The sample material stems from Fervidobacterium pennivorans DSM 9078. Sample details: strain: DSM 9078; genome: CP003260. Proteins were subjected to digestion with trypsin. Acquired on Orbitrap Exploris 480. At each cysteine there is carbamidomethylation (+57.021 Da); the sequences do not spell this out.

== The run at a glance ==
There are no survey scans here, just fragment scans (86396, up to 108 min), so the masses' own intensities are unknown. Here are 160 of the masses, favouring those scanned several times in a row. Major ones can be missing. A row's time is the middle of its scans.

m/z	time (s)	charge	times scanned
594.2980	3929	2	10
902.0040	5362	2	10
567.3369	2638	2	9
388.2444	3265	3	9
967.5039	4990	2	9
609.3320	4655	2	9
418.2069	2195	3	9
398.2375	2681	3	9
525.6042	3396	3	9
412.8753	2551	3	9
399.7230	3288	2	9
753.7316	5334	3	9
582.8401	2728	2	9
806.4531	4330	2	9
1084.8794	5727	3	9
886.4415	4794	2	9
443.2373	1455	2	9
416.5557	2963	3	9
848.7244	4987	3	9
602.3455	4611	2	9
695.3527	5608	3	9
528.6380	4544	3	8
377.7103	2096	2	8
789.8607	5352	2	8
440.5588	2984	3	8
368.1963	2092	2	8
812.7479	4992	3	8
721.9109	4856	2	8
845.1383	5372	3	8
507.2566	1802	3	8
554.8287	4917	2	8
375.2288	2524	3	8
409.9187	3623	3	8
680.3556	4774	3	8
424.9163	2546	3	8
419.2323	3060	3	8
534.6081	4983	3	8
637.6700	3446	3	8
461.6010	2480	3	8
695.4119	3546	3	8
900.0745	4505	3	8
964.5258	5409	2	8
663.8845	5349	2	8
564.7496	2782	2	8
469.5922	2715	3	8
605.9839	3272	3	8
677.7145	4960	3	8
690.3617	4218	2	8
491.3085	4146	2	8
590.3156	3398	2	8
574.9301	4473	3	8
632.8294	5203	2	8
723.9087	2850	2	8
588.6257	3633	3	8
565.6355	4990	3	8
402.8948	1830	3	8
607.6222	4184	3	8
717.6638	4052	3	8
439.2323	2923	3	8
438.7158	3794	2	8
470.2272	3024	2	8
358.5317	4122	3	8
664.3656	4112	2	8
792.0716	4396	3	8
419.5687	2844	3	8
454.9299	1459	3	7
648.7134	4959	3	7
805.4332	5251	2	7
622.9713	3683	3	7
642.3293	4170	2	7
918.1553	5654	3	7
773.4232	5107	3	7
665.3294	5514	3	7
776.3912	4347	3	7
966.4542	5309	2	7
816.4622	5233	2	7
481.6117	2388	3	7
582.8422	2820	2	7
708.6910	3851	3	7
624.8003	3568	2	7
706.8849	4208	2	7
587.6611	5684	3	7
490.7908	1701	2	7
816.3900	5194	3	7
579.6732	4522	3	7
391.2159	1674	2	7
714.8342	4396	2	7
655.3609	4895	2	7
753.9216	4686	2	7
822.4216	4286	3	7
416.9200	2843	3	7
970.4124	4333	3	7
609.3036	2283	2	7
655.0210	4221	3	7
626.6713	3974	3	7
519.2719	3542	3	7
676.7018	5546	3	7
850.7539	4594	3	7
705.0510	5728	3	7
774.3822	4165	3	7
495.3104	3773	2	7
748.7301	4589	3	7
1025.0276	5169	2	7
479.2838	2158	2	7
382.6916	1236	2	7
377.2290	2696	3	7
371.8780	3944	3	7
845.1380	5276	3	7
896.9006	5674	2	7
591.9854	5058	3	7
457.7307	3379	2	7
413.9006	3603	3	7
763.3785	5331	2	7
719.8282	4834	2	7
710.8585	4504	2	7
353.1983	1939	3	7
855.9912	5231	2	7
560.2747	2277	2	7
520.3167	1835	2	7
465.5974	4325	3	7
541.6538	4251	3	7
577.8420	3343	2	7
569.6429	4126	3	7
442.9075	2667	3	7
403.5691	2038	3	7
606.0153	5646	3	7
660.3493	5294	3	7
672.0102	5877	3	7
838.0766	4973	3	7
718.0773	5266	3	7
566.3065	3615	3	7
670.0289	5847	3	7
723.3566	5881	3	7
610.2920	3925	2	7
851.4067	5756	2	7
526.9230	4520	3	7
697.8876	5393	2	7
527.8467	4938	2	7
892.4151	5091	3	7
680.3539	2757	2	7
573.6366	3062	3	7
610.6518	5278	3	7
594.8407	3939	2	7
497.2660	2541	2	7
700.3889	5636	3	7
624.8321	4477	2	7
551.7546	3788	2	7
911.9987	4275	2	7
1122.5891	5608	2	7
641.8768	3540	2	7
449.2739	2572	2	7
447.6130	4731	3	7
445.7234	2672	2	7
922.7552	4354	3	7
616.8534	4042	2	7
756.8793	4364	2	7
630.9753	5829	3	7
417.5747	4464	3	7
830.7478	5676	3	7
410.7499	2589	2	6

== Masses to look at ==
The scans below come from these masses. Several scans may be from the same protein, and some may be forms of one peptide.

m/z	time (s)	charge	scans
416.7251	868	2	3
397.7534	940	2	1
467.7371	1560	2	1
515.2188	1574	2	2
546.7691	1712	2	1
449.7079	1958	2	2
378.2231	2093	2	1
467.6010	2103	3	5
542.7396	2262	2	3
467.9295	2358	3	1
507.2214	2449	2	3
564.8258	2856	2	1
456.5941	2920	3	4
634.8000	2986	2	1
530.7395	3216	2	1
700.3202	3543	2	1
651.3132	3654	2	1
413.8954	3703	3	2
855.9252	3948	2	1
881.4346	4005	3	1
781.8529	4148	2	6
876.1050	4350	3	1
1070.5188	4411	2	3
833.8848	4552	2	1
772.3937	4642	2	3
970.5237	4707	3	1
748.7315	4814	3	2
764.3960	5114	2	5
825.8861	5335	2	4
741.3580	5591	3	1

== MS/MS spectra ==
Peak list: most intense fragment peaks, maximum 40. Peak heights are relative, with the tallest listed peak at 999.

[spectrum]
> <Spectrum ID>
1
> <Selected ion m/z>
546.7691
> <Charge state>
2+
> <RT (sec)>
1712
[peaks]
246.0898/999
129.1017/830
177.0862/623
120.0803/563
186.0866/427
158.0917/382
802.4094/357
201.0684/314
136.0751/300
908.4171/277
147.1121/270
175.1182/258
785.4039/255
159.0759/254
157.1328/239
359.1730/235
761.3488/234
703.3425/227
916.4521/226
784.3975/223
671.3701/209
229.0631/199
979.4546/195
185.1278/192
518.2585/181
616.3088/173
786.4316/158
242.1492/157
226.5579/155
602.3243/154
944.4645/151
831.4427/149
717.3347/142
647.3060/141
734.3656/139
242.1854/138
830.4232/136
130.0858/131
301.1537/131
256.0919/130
Best candidate: MNLKESVNAS - firm
Annotation:
b2: 246.09
y2: 177.09
b7: 802.41
y2-18: 159.08
b3: 359.17
b6: 703.34
b8: 916.45
b7-18: 784.40
b2-17: 229.06
b5: 616.31
y9-17: 944.46
y7-17: 717.33
y7: 734.37
y8-17: 830.42

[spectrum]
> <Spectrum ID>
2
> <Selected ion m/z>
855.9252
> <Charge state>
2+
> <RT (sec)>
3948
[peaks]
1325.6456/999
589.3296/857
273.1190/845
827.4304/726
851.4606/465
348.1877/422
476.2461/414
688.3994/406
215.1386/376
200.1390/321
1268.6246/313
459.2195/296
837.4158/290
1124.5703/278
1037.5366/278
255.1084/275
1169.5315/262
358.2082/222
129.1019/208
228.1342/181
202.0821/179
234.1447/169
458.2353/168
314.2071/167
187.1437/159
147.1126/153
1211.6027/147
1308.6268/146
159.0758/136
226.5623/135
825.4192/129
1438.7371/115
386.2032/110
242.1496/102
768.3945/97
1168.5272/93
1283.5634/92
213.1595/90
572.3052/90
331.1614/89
Best candidate: ASNLGGSSWYVLQNSK - firm
Annotation:
y12: 1325.65
y5: 589.33
b3: 273.12
y7: 851.46
y3: 348.19
y4: 476.25
y6: 688.40
int NL-28: 200.14
y11: 1268.62
y4-17: 459.22
y9: 1124.57
y8: 1037.54
b3-18: 255.11
a4: 358.21
y1-18: 129.10
int NL: 228.13
int SN: 202.08
y2: 234.14
y4-18: 458.24
y1: 147.11
y10: 1211.60
y12-17: 1308.63
b2: 159.08
y13: 1438.74
b4: 386.20
int LQ: 242.15
int VL: 213.16
y5-17: 572.31
y3-17: 331.16

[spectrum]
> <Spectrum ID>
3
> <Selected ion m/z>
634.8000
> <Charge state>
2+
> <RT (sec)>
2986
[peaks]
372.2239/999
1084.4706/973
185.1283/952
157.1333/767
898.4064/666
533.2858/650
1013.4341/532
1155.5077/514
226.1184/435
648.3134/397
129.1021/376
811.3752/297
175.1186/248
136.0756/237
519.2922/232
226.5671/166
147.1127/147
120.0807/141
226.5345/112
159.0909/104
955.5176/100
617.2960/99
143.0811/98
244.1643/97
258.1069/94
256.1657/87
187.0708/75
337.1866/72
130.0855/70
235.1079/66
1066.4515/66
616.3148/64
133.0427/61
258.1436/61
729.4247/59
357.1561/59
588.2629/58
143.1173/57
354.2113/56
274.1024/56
Best candidate: IAADSYDGGLMR - firm
Annotation:
y10: 1084.47
b2: 185.13
a2: 157.13
y8: 898.41
y5: 533.29
y9: 1013.43
y11: 1155.51
y6: 648.31
y7: 811.38
y1: 175.12
immonium Y: 136.08
int AA: 143.08
int AAD: 258.11
b3: 256.17
int AD: 187.07
y10-18: 1066.45
int ADS: 274.10

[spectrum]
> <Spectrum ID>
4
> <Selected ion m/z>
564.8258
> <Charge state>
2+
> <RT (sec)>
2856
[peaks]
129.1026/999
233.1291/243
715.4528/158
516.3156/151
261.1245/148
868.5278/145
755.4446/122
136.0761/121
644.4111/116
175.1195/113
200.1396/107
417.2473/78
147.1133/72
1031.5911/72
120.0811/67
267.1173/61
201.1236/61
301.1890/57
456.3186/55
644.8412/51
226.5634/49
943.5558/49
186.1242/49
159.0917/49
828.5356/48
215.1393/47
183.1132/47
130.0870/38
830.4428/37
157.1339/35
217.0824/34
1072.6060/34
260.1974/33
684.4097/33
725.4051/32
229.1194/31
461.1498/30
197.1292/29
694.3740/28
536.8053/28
Best candidate: PYIANNPVLK - firm
Annotation:
y1-18: 129.10
a2: 233.13
b2: 261.12
y8: 868.53
y7: 755.44
immonium Y: 136.08
y1: 147.11
y9: 1031.59
y4: 456.32
y1-17: 130.09
y2: 260.20
y6: 684.41

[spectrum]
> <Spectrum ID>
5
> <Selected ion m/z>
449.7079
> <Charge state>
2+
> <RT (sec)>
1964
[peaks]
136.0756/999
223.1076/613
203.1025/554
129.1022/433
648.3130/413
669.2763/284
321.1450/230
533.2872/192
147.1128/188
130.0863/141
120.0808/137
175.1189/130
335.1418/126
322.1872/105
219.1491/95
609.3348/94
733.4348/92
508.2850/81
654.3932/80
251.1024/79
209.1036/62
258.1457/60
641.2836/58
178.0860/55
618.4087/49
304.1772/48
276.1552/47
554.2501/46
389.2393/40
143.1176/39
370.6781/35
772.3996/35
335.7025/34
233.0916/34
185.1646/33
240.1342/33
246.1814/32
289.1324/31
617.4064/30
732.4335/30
Best candidate: SYDGGLMR - tentative
Annotation:
immonium Y: 136.08
a2: 223.11
y6: 648.31
y5: 533.29
y1: 175.12
b2: 251.10
b2-18: 233.09
y2-17: 289.13

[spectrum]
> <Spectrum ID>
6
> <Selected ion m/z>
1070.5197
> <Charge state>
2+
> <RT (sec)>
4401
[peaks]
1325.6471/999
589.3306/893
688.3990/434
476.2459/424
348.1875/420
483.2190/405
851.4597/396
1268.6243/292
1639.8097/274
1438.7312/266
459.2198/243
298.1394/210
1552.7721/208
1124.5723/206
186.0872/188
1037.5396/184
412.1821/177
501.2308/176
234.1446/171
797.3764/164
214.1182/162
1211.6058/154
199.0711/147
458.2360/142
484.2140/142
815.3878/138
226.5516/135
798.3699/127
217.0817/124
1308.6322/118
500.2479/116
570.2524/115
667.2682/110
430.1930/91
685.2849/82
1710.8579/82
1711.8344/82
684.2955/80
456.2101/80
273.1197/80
Compared with scan 2, this peptide measures about 429.19 Da heavier. The peaks in common include scan 2's y6, y7, y8, y9, y10, y11, y12 and y13. Moved by the same mass: scan 2's b4 to 815.39 (b8 here).
Best candidate: ESVNASNLGGSSWYVLQNSK - firm
Annotation:
y12: 1325.65
y5: 589.33
y6: 688.40
y4: 476.25
y3: 348.19
b5-18: 483.22
y7: 851.46
y11: 1268.62
y15: 1639.81
y13: 1438.73
y4-17: 459.22
b3-18: 298.14
y14: 1552.77
y9: 1124.57
int NA: 186.09
y8: 1037.54
b4-18: 412.18
b5: 501.23
y2: 234.14
b8-18: 797.38
int VN: 214.12
y10: 1211.61
b2-18: 199.07
y4-18: 458.24
b8: 815.39
b8-17: 798.37
b2: 217.08
y12-17: 1308.63
b6-18: 570.25
b4: 430.19
b7-17: 685.28
y16: 1710.86
b7-18: 684.30
int NAS: 273.12

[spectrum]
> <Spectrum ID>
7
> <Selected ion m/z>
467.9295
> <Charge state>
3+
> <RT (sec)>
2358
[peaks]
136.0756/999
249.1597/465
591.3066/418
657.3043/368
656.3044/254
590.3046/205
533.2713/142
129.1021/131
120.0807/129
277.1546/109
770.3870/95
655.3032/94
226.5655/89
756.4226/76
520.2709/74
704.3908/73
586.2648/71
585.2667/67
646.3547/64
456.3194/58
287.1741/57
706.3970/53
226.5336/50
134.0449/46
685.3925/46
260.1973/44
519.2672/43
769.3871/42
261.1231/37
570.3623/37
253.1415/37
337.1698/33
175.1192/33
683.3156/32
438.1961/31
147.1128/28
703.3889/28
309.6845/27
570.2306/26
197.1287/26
Compared with scan 4, the neutral mass is about 273.13 Da heavier. The peaks in common include that scan's y1, y2 and y4.
Best candidate: SGKPYIAN[Deamidated]NPVLK - good
Annotation:
immonium Y: 136.08
b5: 533.27
y1-18: 129.10
y7: 756.42
b6: 646.35
y4: 456.32
y6: 685.39
y2: 260.20
y5: 570.36
y1: 147.11

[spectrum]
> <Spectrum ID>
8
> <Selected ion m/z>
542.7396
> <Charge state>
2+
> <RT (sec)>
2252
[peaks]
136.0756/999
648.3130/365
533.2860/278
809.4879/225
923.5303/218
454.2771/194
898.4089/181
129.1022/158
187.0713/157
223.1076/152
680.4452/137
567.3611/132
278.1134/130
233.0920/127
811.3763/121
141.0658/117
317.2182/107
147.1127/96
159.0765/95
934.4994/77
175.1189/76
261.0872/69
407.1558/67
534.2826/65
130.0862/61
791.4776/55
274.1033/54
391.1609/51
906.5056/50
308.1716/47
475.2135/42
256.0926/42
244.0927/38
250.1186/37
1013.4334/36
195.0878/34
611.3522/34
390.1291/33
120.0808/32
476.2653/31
Compared with scan 3, this peptide measures about 184.12 Da lighter. Shared peaks include scan 3's y1, y5, y6, y7, y8 and y9.
Best candidate: ADSYDGGLMR - firm
Annotation:
immonium Y: 136.08
y6: 648.31
y5: 533.29
y8: 898.41
b2: 187.07
y7: 811.38
a2: 159.08
y1: 175.12
b3: 274.10
b3-18: 256.09
y9: 1013.43
y4: 476.27

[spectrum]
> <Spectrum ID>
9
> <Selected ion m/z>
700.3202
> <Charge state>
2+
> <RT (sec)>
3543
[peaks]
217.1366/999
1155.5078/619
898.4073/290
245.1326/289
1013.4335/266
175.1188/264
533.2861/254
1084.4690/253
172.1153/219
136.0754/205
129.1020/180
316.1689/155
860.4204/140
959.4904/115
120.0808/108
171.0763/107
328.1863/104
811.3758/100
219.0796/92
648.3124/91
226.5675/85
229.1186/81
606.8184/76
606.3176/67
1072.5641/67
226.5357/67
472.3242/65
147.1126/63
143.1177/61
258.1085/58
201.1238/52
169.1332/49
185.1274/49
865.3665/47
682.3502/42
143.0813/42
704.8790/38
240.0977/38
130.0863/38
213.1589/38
Relative to scan 3, this peptide measures about 131.04 Da heavier. Recurring here: scan 3's y1, y5, y6, y7, y8, y9, y10 and y11. Shifted by that mass: that scan's b2 to 316.17 (b3 here).
Best candidate: MIAADSYDGGLMR - firm
Annotation:
a2: 217.14
y11: 1155.51
y8: 898.41
b2: 245.13
y9: 1013.43
y1: 175.12
y5: 533.29
y10: 1084.47
immonium Y: 136.08
b3: 316.17
y7: 811.38
y6: 648.31
int AAD: 258.11
int IA: 185.13
int AA: 143.08

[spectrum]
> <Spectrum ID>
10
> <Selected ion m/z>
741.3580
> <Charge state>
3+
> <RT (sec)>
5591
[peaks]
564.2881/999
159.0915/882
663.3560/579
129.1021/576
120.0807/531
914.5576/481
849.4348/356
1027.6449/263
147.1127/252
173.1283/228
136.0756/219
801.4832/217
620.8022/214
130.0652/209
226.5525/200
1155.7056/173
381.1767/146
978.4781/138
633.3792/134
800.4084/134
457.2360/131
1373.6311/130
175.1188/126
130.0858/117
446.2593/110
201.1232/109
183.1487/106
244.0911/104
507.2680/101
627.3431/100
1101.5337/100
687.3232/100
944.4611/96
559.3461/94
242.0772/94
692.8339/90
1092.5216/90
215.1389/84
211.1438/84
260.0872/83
Best candidate: DSGIAKEVSGWNEWVGAFNR - firm
Annotation:
y5: 564.29
immonium W: 159.09
y6: 663.36
immonium F: 120.08
y7: 849.43
y8: 978.48
b8: 800.41
b13: 1373.63
y1: 175.12
int NE: 244.09
y4: 507.27
b13(2+): 687.32
b10: 944.46
b3-18: 242.08
y9: 1092.52
b3: 260.09

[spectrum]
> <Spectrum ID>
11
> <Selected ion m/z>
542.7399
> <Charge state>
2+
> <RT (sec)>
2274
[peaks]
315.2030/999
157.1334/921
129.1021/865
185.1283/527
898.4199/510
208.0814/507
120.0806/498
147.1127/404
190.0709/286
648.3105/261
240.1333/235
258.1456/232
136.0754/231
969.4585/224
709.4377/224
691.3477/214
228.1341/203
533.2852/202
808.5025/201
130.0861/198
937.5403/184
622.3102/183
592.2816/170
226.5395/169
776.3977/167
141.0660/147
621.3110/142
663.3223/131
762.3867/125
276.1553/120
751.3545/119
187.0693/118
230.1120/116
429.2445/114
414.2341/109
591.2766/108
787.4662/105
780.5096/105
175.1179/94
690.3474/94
The same precursor as scan 8 and at about the same time. Recurring here: scan 8's b2, y1, y5 and y6.
Best candidate: ADSYDGGLMR - fair
Annotation:
y6: 648.31
immonium Y: 136.08
y5: 533.29
b2: 187.07
y1: 175.12

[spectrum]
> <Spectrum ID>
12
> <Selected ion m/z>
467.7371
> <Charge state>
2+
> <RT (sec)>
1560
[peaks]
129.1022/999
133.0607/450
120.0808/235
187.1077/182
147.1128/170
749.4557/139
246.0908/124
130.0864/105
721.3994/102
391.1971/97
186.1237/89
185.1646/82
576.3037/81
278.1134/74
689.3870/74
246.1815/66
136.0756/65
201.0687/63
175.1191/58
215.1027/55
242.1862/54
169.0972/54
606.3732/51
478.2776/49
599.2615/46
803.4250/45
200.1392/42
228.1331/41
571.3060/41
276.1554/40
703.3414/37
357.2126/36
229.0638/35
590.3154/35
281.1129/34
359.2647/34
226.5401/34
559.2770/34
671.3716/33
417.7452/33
Relative to scan 1, the neutral mass is about 158.06 Da lighter. Shared peaks include scan 1's b2 and b6. Moved by the same mass: scan 1's y7 to 576.30 (y5 here).
Best candidate: MNLKESVN - firm
Annotation:
y1: 133.06
b2: 246.09
y5: 576.30
y6: 689.39
y2-17: 215.10
y7: 803.43
b6: 703.34
b2-17: 229.06
y5-17: 559.28
y6-18: 671.37

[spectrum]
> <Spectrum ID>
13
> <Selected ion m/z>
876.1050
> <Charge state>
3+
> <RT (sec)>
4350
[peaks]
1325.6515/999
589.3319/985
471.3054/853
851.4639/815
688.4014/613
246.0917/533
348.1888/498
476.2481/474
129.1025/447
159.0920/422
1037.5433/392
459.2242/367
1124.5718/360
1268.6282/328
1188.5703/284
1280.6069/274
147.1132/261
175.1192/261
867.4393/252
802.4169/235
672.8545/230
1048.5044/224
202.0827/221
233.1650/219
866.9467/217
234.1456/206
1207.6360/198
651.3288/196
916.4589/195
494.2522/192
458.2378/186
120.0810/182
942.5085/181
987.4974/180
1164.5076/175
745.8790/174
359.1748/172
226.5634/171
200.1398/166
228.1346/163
Compared with scan 6, the neutral mass is about 486.27 Da heavier. Recurring here: that scan's y4, y5, y6, y7, y8, y9, y11 and y12. Moved by the same mass: that scan's b4 to 916.46 (b8 here), b5 to 987.50 (b9 here).
Best candidate: MNLKESVNASNLGGSSWYVLQNSK - firm
Annotation:
y12: 1325.65
y5: 589.33
y7: 851.46
y6: 688.40
b2: 246.09
y3: 348.19
y4: 476.25
y1-18: 129.10
immonium W: 159.09
y8: 1037.54
y4-17: 459.22
y9: 1124.57
y11: 1268.63
b11: 1188.57
y1: 147.11
b7: 802.42
int SN: 202.08
y2: 234.15
b12(2+): 651.33
b8: 916.46
b9(2+): 494.25
y4-18: 458.24
b9: 987.50
b3: 359.17
int NL-28: 200.14
int NL: 228.13

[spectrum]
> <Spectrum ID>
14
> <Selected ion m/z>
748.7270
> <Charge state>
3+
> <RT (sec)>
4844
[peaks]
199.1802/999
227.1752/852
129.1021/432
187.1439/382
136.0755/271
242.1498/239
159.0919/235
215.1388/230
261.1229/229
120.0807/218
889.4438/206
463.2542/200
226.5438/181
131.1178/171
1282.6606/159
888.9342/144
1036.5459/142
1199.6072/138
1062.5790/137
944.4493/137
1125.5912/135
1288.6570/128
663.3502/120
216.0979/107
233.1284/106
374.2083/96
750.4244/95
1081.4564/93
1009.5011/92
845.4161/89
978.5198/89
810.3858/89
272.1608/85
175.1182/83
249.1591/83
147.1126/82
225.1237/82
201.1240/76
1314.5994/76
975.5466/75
Best candidate: ILLQSAGSWYFDKSGKPYIA - good
Annotation:
a2: 199.18
b2: 227.18
immonium Y: 136.08
int LQ: 242.15
immonium W: 159.09
int PY: 261.12
immonium F: 120.08
y16(2+) isotope: 889.44
y4: 463.25
y16(2+): 888.93
y17-17(2+): 944.45
y10: 1125.59
y11: 1288.66
int QS: 216.10
int PY-28: 233.13
int PYI: 374.21
y18(2+): 1009.50
y15(2+): 845.42
y9: 978.52

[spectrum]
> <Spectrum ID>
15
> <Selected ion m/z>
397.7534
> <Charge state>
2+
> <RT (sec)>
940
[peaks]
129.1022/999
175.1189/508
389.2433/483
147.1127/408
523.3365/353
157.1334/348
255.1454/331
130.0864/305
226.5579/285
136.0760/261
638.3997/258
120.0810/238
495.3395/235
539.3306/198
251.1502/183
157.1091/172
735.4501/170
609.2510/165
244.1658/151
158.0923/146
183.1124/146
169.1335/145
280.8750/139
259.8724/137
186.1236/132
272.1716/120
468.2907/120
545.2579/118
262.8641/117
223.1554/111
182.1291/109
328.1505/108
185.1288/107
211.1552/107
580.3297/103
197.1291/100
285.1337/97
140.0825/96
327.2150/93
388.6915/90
Best candidate: RVAPVPR - firm
Annotation:
y1: 175.12
prec-17(2+): 389.24
b5: 523.34
y2-17: 255.15
y6: 638.40
a5: 495.34
y5: 539.33
y1-18: 157.11
y1-17: 158.09
y2: 272.17
y4: 468.29
b3: 327.22

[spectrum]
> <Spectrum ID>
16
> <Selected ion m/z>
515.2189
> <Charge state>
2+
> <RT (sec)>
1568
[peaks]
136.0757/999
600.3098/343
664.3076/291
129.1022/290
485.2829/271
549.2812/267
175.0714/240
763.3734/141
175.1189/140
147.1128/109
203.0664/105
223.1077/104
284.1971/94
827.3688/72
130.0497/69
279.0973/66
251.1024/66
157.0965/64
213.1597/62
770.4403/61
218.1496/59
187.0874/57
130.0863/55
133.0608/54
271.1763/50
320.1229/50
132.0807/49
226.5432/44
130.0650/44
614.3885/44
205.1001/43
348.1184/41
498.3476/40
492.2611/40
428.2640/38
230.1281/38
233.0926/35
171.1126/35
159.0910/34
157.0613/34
Best candidate: DSYDGGLM[Oxidation]R - firm
Annotation:
immonium Y: 136.08
y6-64: 600.31
y6: 664.31
y5-64: 485.28
y5: 549.28
a2: 175.07
y7-64: 763.37
y1: 175.12
b2: 203.07
int SY-28: 223.11
y7: 827.37
int YD: 279.10
int SY: 251.10
b3-18: 348.12
y4: 492.26
y4-64: 428.26
int SY-18: 233.09
int GL: 171.11

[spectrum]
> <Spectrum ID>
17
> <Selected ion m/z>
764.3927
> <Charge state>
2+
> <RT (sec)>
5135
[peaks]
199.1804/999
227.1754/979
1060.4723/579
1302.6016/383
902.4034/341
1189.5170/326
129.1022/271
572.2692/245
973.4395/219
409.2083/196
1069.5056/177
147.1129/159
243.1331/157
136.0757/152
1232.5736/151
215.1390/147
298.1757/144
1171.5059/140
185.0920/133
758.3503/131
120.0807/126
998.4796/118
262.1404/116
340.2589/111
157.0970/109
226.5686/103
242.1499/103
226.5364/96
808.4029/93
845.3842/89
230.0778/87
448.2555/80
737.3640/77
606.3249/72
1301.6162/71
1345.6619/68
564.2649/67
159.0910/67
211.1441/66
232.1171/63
Against scan 14, the neutral mass is about 716.39 Da lighter. Recurring here: scan 14's b2. Moved by the same mass: that scan's y10 to 409.21 (y3 here), y11 to 572.27 (y4 here).
Best candidate: ILLQSAGSWYFDK - firm
Annotation:
a2: 199.18
b2: 227.18
y9: 1060.47
y7: 902.40
y1-18: 129.10
y4: 572.27
y8: 973.44
y3: 409.21
y1: 147.11
immonium Y: 136.08
y10-17: 1171.51
y5: 758.35
immonium F: 120.08
y2: 262.14
b3: 340.26
int LQ: 242.15
y6: 845.38
y11: 1301.62
immonium W: 159.09

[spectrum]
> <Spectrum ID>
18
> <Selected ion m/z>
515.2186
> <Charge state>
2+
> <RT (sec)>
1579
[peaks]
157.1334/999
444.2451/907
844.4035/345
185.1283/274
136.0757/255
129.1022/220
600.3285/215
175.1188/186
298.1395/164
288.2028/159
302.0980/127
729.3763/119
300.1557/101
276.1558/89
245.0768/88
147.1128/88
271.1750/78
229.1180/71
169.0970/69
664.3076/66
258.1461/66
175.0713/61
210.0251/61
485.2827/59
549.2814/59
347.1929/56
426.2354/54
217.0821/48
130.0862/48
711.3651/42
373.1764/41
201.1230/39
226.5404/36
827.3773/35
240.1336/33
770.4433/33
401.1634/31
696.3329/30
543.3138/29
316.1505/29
The same precursor as scan 16 and at about the same time. The peaks in common include scan 16's y1, y5, y6 and y7.
Best candidate: DSYDGGLM[Oxidation]R - fair
Annotation:
immonium Y: 136.08
y1: 175.12
y6: 664.31
a2: 175.07
y5-64: 485.28
y5: 549.28
y7: 827.38

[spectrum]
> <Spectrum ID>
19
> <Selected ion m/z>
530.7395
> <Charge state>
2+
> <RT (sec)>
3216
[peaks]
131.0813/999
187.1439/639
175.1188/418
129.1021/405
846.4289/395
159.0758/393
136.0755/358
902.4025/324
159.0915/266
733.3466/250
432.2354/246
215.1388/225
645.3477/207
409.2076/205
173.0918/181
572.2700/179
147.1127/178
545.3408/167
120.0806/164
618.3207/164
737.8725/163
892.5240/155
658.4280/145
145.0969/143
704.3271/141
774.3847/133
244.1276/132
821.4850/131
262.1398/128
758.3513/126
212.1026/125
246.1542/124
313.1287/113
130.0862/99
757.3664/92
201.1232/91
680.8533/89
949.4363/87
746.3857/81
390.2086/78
Compared with scan 17, the neutral mass is about 467.31 Da lighter. Shared peaks include that scan's y1, y2, y3, y4, y5 and y7.
Best candidate: SAGSWYFDK - firm
Annotation:
a2: 131.08
y1-18: 129.10
b2: 159.08
immonium Y: 136.08
y7: 902.40
immonium W: 159.09
y3: 409.21
y4: 572.27
y1: 147.11
immonium F: 120.08
y2-18: 244.13
y2: 262.14
y5: 758.35
y1-17: 130.09

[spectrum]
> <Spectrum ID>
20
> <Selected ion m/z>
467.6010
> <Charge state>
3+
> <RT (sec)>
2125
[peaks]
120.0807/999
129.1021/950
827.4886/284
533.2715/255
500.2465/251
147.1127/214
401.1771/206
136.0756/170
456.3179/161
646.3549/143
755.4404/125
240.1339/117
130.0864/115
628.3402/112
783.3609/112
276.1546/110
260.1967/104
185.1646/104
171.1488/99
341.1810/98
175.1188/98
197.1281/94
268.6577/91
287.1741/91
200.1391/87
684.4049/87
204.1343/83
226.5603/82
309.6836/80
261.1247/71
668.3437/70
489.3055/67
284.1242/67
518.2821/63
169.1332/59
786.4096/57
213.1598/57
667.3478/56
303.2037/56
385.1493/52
Relative to scan 7, this peptide measures about 0.99 Da lighter. Shared peaks include that scan's b5, b6, y1, y2 and y4. Shifted by that mass: that scan's y6 to 684.40, y7 to 755.44.
Best candidate: SGKPYIANNPVLK - firm
Annotation:
y1-18: 129.10
b5: 533.27
y1: 147.11
immonium Y: 136.08
y4: 456.32
b6: 646.35
y7: 755.44
y1-17: 130.09
b6-18: 628.34
y2: 260.20
y6: 684.40

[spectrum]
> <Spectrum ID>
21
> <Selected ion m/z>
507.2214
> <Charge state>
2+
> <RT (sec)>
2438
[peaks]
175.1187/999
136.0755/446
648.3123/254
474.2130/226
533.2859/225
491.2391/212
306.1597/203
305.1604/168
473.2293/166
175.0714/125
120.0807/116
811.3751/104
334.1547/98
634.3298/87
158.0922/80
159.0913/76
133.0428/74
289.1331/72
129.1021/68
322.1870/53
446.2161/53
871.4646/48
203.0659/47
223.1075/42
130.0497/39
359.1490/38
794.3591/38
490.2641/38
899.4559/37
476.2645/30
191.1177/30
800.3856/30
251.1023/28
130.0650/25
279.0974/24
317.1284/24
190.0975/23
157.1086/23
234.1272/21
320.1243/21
Relative to scan 16, the neutral mass is about 15.99 Da lighter. Shared peaks include that scan's b2 and y1. Shifted by that mass: scan 16's y4 to 476.26, y5 to 533.29, y6 to 648.31, y7 to 811.38.
Best candidate: DSYDGGLMR - firm
Annotation:
y1: 175.12
immonium Y: 136.08
y6: 648.31
y5: 533.29
y2: 306.16
a2: 175.07
y7: 811.38
y1-17: 158.09
y2-17: 289.13
b2: 203.07
int SY-28: 223.11
y4: 476.26
int SY: 251.10
int YD: 279.10
y1-18: 157.11

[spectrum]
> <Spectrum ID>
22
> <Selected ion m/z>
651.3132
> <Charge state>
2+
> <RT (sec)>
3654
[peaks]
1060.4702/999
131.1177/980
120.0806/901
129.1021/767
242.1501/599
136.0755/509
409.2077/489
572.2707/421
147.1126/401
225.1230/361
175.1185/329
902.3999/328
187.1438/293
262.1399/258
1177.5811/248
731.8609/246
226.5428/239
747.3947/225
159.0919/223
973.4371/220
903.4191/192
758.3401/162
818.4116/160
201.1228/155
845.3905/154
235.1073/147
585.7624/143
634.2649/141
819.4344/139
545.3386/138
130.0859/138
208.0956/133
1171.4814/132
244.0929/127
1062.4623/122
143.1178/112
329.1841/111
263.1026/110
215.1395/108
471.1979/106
Compared with scan 17, this peptide measures about 226.16 Da lighter. The peaks in common include that scan's y2, y3, y4, y5, y6, y7, y8 and y9.
Best candidate: LQSAGSWYFDK - firm
Annotation:
y9: 1060.47
immonium F: 120.08
y1-18: 129.10
b2: 242.15
immonium Y: 136.08
y3: 409.21
y4: 572.27
y1: 147.11
b2-17: 225.12
y7: 902.40
y2: 262.14
immonium W: 159.09
y8: 973.44
y5: 758.34
y6: 845.39
int FD-28: 235.11
y10-18(2+): 585.76
y1-17: 130.09
b3: 329.18
int FD: 263.10

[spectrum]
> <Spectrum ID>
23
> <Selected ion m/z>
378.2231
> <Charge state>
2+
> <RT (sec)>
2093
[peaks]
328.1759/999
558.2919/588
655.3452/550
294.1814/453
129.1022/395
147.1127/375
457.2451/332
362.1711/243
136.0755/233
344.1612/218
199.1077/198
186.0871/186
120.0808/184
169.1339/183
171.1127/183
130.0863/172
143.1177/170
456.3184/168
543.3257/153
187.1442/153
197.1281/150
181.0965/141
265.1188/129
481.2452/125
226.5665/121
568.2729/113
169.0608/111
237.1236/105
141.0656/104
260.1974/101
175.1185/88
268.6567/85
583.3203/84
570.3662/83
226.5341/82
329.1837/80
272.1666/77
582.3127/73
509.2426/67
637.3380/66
Compared with scan 4, the neutral mass is about 373.21 Da lighter. Shared peaks include scan 4's y1, y2 and y4.
Best candidate: ANNPVLK - fair
Annotation:
y1-18: 129.10
y1: 147.11
b2: 186.09
y1-17: 130.09
y4: 456.32
b2-17: 169.06
y2: 260.20
y5: 570.37

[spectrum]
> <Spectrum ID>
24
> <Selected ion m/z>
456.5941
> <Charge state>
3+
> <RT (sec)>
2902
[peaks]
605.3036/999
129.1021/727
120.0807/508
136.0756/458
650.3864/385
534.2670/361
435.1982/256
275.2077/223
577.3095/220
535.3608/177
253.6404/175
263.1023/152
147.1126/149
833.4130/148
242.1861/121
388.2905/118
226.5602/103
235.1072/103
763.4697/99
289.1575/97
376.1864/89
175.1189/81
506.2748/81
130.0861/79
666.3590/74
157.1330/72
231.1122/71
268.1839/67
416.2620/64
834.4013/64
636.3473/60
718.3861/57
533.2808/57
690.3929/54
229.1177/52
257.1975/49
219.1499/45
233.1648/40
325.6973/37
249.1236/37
Best candidate: YRDVAIDFLKK - firm
Annotation:
b5: 605.30
y1-18: 129.10
immonium F: 120.08
immonium Y: 136.08
y5: 650.39
b4: 534.27
b3: 435.20
y2: 275.21
a5: 577.31
y4: 535.36
int DF: 263.10
y1: 147.11
b7: 833.41
int LK: 242.19
y3: 388.29
int DF-28: 235.11
y6: 763.47
int IDF: 376.19
a4: 506.27
y1-17: 130.09
y4(2+): 268.18
b6: 718.39
a6: 690.39
int ID: 229.12
y2-18: 257.20
y5(2+): 325.70

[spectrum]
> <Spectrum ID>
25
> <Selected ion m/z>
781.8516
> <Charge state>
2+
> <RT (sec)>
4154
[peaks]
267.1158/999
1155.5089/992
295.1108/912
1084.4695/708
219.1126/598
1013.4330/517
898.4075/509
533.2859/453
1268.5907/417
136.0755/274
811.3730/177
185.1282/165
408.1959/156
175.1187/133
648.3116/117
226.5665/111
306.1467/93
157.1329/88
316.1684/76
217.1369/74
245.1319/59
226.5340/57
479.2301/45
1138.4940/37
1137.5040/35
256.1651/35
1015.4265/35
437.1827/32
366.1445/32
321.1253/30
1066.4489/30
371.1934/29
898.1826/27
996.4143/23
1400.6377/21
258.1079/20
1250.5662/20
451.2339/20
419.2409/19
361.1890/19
Against scan 9, the neutral mass is about 163.06 Da heavier. Recurring here: that scan's y1, y5, y6, y7, y8, y9, y10 and y11. Moved by the same mass: scan 9's b2 to 408.20 (b3 here), b3 to 479.23 (b4 here).
Best candidate: YMIAADSYDGGLMR - firm
Annotation:
a2: 267.12
y11: 1155.51
b2: 295.11
y10: 1084.47
y9: 1013.43
y8: 898.41
y5: 533.29
y12: 1268.59
immonium Y: 136.08
y7: 811.37
int IA: 185.13
b3: 408.20
y1: 175.12
y6: 648.31
int IA-28: 157.13
int MIA: 316.17
int MI-28: 217.14
int MI: 245.13
b4: 479.23
y11-18: 1137.50
int IAA: 256.17
y10-18: 1066.45
int IAAD: 371.19
y9-17: 996.41
int AAD: 258.11
a4: 451.23
y3: 419.24

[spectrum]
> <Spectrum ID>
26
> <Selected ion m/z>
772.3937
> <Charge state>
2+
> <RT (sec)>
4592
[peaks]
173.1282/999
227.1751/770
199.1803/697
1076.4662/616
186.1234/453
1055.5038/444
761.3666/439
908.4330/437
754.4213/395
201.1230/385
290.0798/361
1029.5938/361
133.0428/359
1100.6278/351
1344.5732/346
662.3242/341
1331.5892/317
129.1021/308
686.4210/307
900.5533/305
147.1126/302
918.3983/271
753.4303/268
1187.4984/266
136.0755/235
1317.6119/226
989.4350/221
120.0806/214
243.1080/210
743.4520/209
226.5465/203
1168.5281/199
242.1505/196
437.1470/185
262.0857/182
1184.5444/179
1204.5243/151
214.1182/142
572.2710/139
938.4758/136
Against scan 17, the neutral mass is about 16.00 Da heavier. Recurring here: that scan's b2, y1 and y4. Shifted by that mass: scan 17's y7 to 918.40, y8 to 989.44, y9 to 1076.47, y11 to 1317.61.
Best candidate: ILLQSAGSW[Oxidation]YFDK - fair
Annotation:
b2: 227.18
a2: 199.18
y9: 1076.47
y1-18: 129.10
y1: 147.11
y7: 918.40
y10-17: 1187.50
immonium Y: 136.08
y11: 1317.61
y8: 989.44
immonium F: 120.08
y10: 1204.52
y4: 572.27

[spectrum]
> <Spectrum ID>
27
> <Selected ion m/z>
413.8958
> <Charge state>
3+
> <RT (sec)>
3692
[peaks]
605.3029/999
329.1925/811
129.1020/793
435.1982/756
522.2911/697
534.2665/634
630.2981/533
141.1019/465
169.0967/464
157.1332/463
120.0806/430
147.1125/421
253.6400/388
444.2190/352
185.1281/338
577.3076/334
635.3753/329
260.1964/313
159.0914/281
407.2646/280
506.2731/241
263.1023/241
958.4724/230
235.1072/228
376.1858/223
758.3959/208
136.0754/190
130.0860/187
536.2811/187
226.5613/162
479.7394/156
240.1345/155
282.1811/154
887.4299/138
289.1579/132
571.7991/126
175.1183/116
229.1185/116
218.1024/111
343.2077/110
Against scan 24, the neutral mass is about 128.09 Da lighter. Shared peaks include that scan's b3, b4, b5 and y1. Shifted by that mass: that scan's y3 to 260.20 (y2 here), y4 to 407.26 (y3 here), y5 to 522.29 (y4 here), y6 to 635.38 (y5 here).
Best candidate: YRDVAIDFLK - firm
Annotation:
b5: 605.30
y1-18: 129.10
b3: 435.20
y4: 522.29
b4: 534.27
immonium F: 120.08
y1: 147.11
a5: 577.31
y5: 635.38
y2: 260.20
y3: 407.26
a4: 506.27
int IDF: 376.19
immonium Y: 136.08
y1-17: 130.09
b3(2+): 218.10

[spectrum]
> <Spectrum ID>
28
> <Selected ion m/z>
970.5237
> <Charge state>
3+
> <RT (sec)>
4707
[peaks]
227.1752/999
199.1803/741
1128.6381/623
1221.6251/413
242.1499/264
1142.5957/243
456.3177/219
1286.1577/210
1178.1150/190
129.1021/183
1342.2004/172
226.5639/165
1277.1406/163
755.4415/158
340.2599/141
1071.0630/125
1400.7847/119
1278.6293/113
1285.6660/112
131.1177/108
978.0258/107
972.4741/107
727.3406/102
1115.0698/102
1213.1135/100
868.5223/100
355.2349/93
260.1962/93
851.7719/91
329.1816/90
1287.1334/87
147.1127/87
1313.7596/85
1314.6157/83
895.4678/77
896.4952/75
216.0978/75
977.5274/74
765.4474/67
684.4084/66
Against scan 14, this peptide measures about 665.39 Da heavier. The peaks in common include that scan's b2. Moved by the same mass, divided by the ion's charge: that scan's y4 to 1128.64 (y10 here), y15(2+) to 1178.12 (y21(2+) here), y16(2+) to 1221.63 (y22(2+) here), y18(2+) to 1342.20 (y24(2+) here).
Best candidate: ILLQSAGSWYFDKSGKPYIANNPVLK - firm
Annotation:
b2: 227.18
a2: 199.18
y10: 1128.64
y22(2+): 1221.63
int LQ: 242.15
y20(2+): 1142.60
y4: 456.32
y23(2+) isotope: 1286.16
y21(2+): 1178.12
y1-18: 129.10
y24(2+): 1342.20
y23-17(2+): 1277.14
y7: 755.44
b3: 340.26
y13: 1400.78
y23(2+): 1285.67
y17(2+) isotope: 978.03
y22-17(2+): 1213.11
y8: 868.52
int LLQ: 355.23
y2: 260.20
int LQS: 329.18
y1: 147.11
y12: 1313.76
int QS: 216.10
y17(2+): 977.53
y6: 684.41

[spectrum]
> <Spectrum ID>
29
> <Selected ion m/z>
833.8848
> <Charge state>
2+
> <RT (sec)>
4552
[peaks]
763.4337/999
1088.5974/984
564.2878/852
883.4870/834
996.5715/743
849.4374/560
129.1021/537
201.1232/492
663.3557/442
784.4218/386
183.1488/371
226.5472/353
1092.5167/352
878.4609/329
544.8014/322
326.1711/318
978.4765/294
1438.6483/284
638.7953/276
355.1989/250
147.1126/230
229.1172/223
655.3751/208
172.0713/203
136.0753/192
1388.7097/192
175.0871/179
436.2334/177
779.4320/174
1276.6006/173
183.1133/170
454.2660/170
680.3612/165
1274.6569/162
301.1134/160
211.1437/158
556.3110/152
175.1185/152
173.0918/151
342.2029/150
Compared with scan 10, this peptide measures about 555.30 Da lighter. Shared peaks include scan 10's y1, y5, y6, y7, y8 and y9.
Best candidate: EVSGW[Oxidation]NEWVGAFNR - fair
Annotation:
y5: 564.29
y7: 849.44
a2: 201.12
y6: 663.36
y9: 1092.52
y8: 978.48
y12: 1438.65
y10-18(2+): 638.80
b2: 229.12
y3: 436.23
y1: 175.12

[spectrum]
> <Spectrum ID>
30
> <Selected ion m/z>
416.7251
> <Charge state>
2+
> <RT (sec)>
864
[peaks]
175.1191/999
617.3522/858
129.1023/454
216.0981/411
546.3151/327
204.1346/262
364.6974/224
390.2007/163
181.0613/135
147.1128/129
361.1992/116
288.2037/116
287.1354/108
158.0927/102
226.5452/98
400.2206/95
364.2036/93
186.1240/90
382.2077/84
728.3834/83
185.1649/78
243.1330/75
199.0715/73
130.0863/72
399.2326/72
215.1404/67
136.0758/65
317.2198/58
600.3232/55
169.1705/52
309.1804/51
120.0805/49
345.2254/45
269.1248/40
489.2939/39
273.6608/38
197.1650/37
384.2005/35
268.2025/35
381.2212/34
Best candidate: SQAGKWR - firm
Annotation:
y1: 175.12
y5: 617.35
b2: 216.10
y4: 546.32
y6-17(2+): 364.70
y2: 361.20
b3: 287.14
y1-17: 158.09
int GK: 186.12
y6-17: 728.38
b2-17: 199.07
y5-17: 600.32
y5(2+): 309.18
b3-18: 269.12
y3: 489.29
y4(2+): 273.66

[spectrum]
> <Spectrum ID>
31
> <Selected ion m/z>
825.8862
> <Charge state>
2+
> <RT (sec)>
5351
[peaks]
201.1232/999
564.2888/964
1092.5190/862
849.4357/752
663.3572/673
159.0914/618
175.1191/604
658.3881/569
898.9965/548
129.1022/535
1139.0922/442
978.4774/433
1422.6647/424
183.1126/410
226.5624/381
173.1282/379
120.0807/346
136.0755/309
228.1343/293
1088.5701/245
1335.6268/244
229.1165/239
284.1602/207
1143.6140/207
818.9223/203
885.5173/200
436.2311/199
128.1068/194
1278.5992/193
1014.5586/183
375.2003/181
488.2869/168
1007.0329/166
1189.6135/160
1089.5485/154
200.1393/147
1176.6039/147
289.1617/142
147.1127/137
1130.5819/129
Against scan 10, the neutral mass is about 571.29 Da lighter. The peaks in common include that scan's y1, y5, y6, y7, y8 and y9. Moved by the same mass: that scan's b8 to 229.12 (b2 here).
Best candidate: EVSGWNEWVGAFNR - firm
Annotation:
a2: 201.12
y5: 564.29
y9: 1092.52
y7: 849.44
y6: 663.36
immonium W: 159.09
y1: 175.12
y8: 978.48
y12: 1422.66
immonium F: 120.08
int VGA: 228.13
y11: 1335.63
b2: 229.12
y3: 436.23
y10: 1278.60
y2: 289.16
Looks chimeric with: VTTYTDVRVEAVEENLGILAER (3+, m/z 826.43): y3 375.20, y6 658.39, y8 885.52, y9 1014.56

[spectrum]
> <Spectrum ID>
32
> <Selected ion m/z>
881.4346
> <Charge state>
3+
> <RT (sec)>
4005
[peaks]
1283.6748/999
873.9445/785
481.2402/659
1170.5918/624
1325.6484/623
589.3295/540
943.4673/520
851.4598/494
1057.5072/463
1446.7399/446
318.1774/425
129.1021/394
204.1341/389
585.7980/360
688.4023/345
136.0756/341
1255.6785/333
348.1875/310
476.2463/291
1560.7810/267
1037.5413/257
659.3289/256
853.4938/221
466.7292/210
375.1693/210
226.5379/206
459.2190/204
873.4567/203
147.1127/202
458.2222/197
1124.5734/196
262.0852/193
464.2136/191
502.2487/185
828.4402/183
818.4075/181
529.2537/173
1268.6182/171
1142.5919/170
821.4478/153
Compared with scan 13, the neutral mass is about 15.99 Da heavier. Shared peaks include that scan's y4, y5, y6, y7, y8, y9, y11 and y12. Moved by the same mass, divided by the ion's charge: scan 13's b2 to 262.09, b3 to 375.17, b7 to 818.41, b9(2+) to 502.25, b12(2+) to 659.33.
Best candidate: M[Oxidation]NLKESVNASNLGGSSWYVLQNSK - firm
Annotation:
y12: 1325.65
y5: 589.33
y7: 851.46
y1-18: 129.10
y6: 688.40
immonium Y: 136.08
y3: 348.19
y4: 476.25
y8: 1037.54
b12(2+): 659.33
b8(2+): 466.73
b3: 375.17
y4-17: 459.22
y1: 147.11
y9: 1124.57
b2: 262.09
b9(2+): 502.25
b7: 818.41
y11: 1268.62

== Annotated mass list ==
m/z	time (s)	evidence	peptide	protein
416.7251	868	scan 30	SQAGKWR	ABC-type sugar transport system, periplasmic component (H9UCR1)
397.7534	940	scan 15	RVAPVPR	ABC-type sugar transport system, periplasmic component (H9UCR1)
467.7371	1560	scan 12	MNLKESVN	ABC-type sugar transport system, periplasmic component (H9UCR1)
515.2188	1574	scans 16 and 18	DSYDGGLM[Oxidation]R	ABC-type sugar transport system, periplasmic component (H9UCR1)
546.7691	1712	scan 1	MNLKESVNAS	ABC-type sugar transport system, periplasmic component (H9UCR1)
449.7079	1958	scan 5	SYDGGLMR (only a guess)	ABC-type sugar transport system, periplasmic component (H9UCR1), if the peptide is right
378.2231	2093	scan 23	ANNPVLK (uncertain)	ABC-type sugar transport system, periplasmic component (H9UCR1), if the peptide is right
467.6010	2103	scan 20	SGKPYIANNPVLK	ABC-type sugar transport system, periplasmic component (H9UCR1)
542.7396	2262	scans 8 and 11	ADSYDGGLMR	ABC-type sugar transport system, periplasmic component (H9UCR1)
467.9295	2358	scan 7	SGKPYIAN[Deamidated]NPVLK	ABC-type sugar transport system, periplasmic component (H9UCR1)
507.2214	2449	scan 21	DSYDGGLMR	ABC-type sugar transport system, periplasmic component (H9UCR1)
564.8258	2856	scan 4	PYIANNPVLK	ABC-type sugar transport system, periplasmic component (H9UCR1)
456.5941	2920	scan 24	YRDVAIDFLKK	ABC-type sugar transport system, periplasmic component (H9UCR1)
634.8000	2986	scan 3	IAADSYDGGLMR	ABC-type sugar transport system, periplasmic component (H9UCR1)
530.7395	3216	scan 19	SAGSWYFDK	ABC-type sugar transport system, periplasmic component (H9UCR1)
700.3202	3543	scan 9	MIAADSYDGGLMR	ABC-type sugar transport system, periplasmic component (H9UCR1)
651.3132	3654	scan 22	LQSAGSWYFDK	ABC-type sugar transport system, periplasmic component (H9UCR1)
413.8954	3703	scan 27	YRDVAIDFLK	ABC-type sugar transport system, periplasmic component (H9UCR1)
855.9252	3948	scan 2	ASNLGGSSWYVLQNSK	ABC-type sugar transport system, periplasmic component (H9UCR1)
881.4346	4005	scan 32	M[Oxidation]NLKESVNASNLGGSSWYVLQNSK	ABC-type sugar transport system, periplasmic component (H9UCR1)
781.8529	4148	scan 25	YMIAADSYDGGLMR	ABC-type sugar transport system, periplasmic component (H9UCR1)
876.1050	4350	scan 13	MNLKESVNASNLGGSSWYVLQNSK	ABC-type sugar transport system, periplasmic component (H9UCR1)
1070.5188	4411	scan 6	ESVNASNLGGSSWYVLQNSK	ABC-type sugar transport system, periplasmic component (H9UCR1)
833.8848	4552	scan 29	EVSGW[Oxidation]NEWVGAFNR (uncertain)	ABC-type sugar transport system, periplasmic component (H9UCR1), if the peptide is right
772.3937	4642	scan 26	ILLQSAGSW[Oxidation]YFDK (uncertain)	ABC-type sugar transport system, periplasmic component (H9UCR1), if the peptide is right
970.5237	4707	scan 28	ILLQSAGSWYFDKSGKPYIANNPVLK	ABC-type sugar transport system, periplasmic component (H9UCR1)
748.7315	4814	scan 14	ILLQSAGSWYFDKSGKPYIA	ABC-type sugar transport system, periplasmic component (H9UCR1)
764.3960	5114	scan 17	ILLQSAGSWYFDK	ABC-type sugar transport system, periplasmic component (H9UCR1)
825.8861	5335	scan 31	EVSGWNEWVGAFNR	ABC-type sugar transport system, periplasmic component (H9UCR1)
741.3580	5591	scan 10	DSGIAKEVSGWNEWVGAFNR	ABC-type sugar transport system, periplasmic component (H9UCR1)

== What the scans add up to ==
- Scans 1, 2, 3, 4, 6, 7, 8, 9, 10, 12, 13, 14, 15, 16, 17, 19, 20, 21, 22, 24, 25, 27, 28, 30, 31 and 32: 23 peptides of ABC-type sugar transport system, periplasmic component (Ferpe_1216, H9UCR1). These scans cover residues 182-221, 232-251 and 272-319 of its 419 residues. Scans 5, 11, 18, 23, 26 and 29 may belong here too.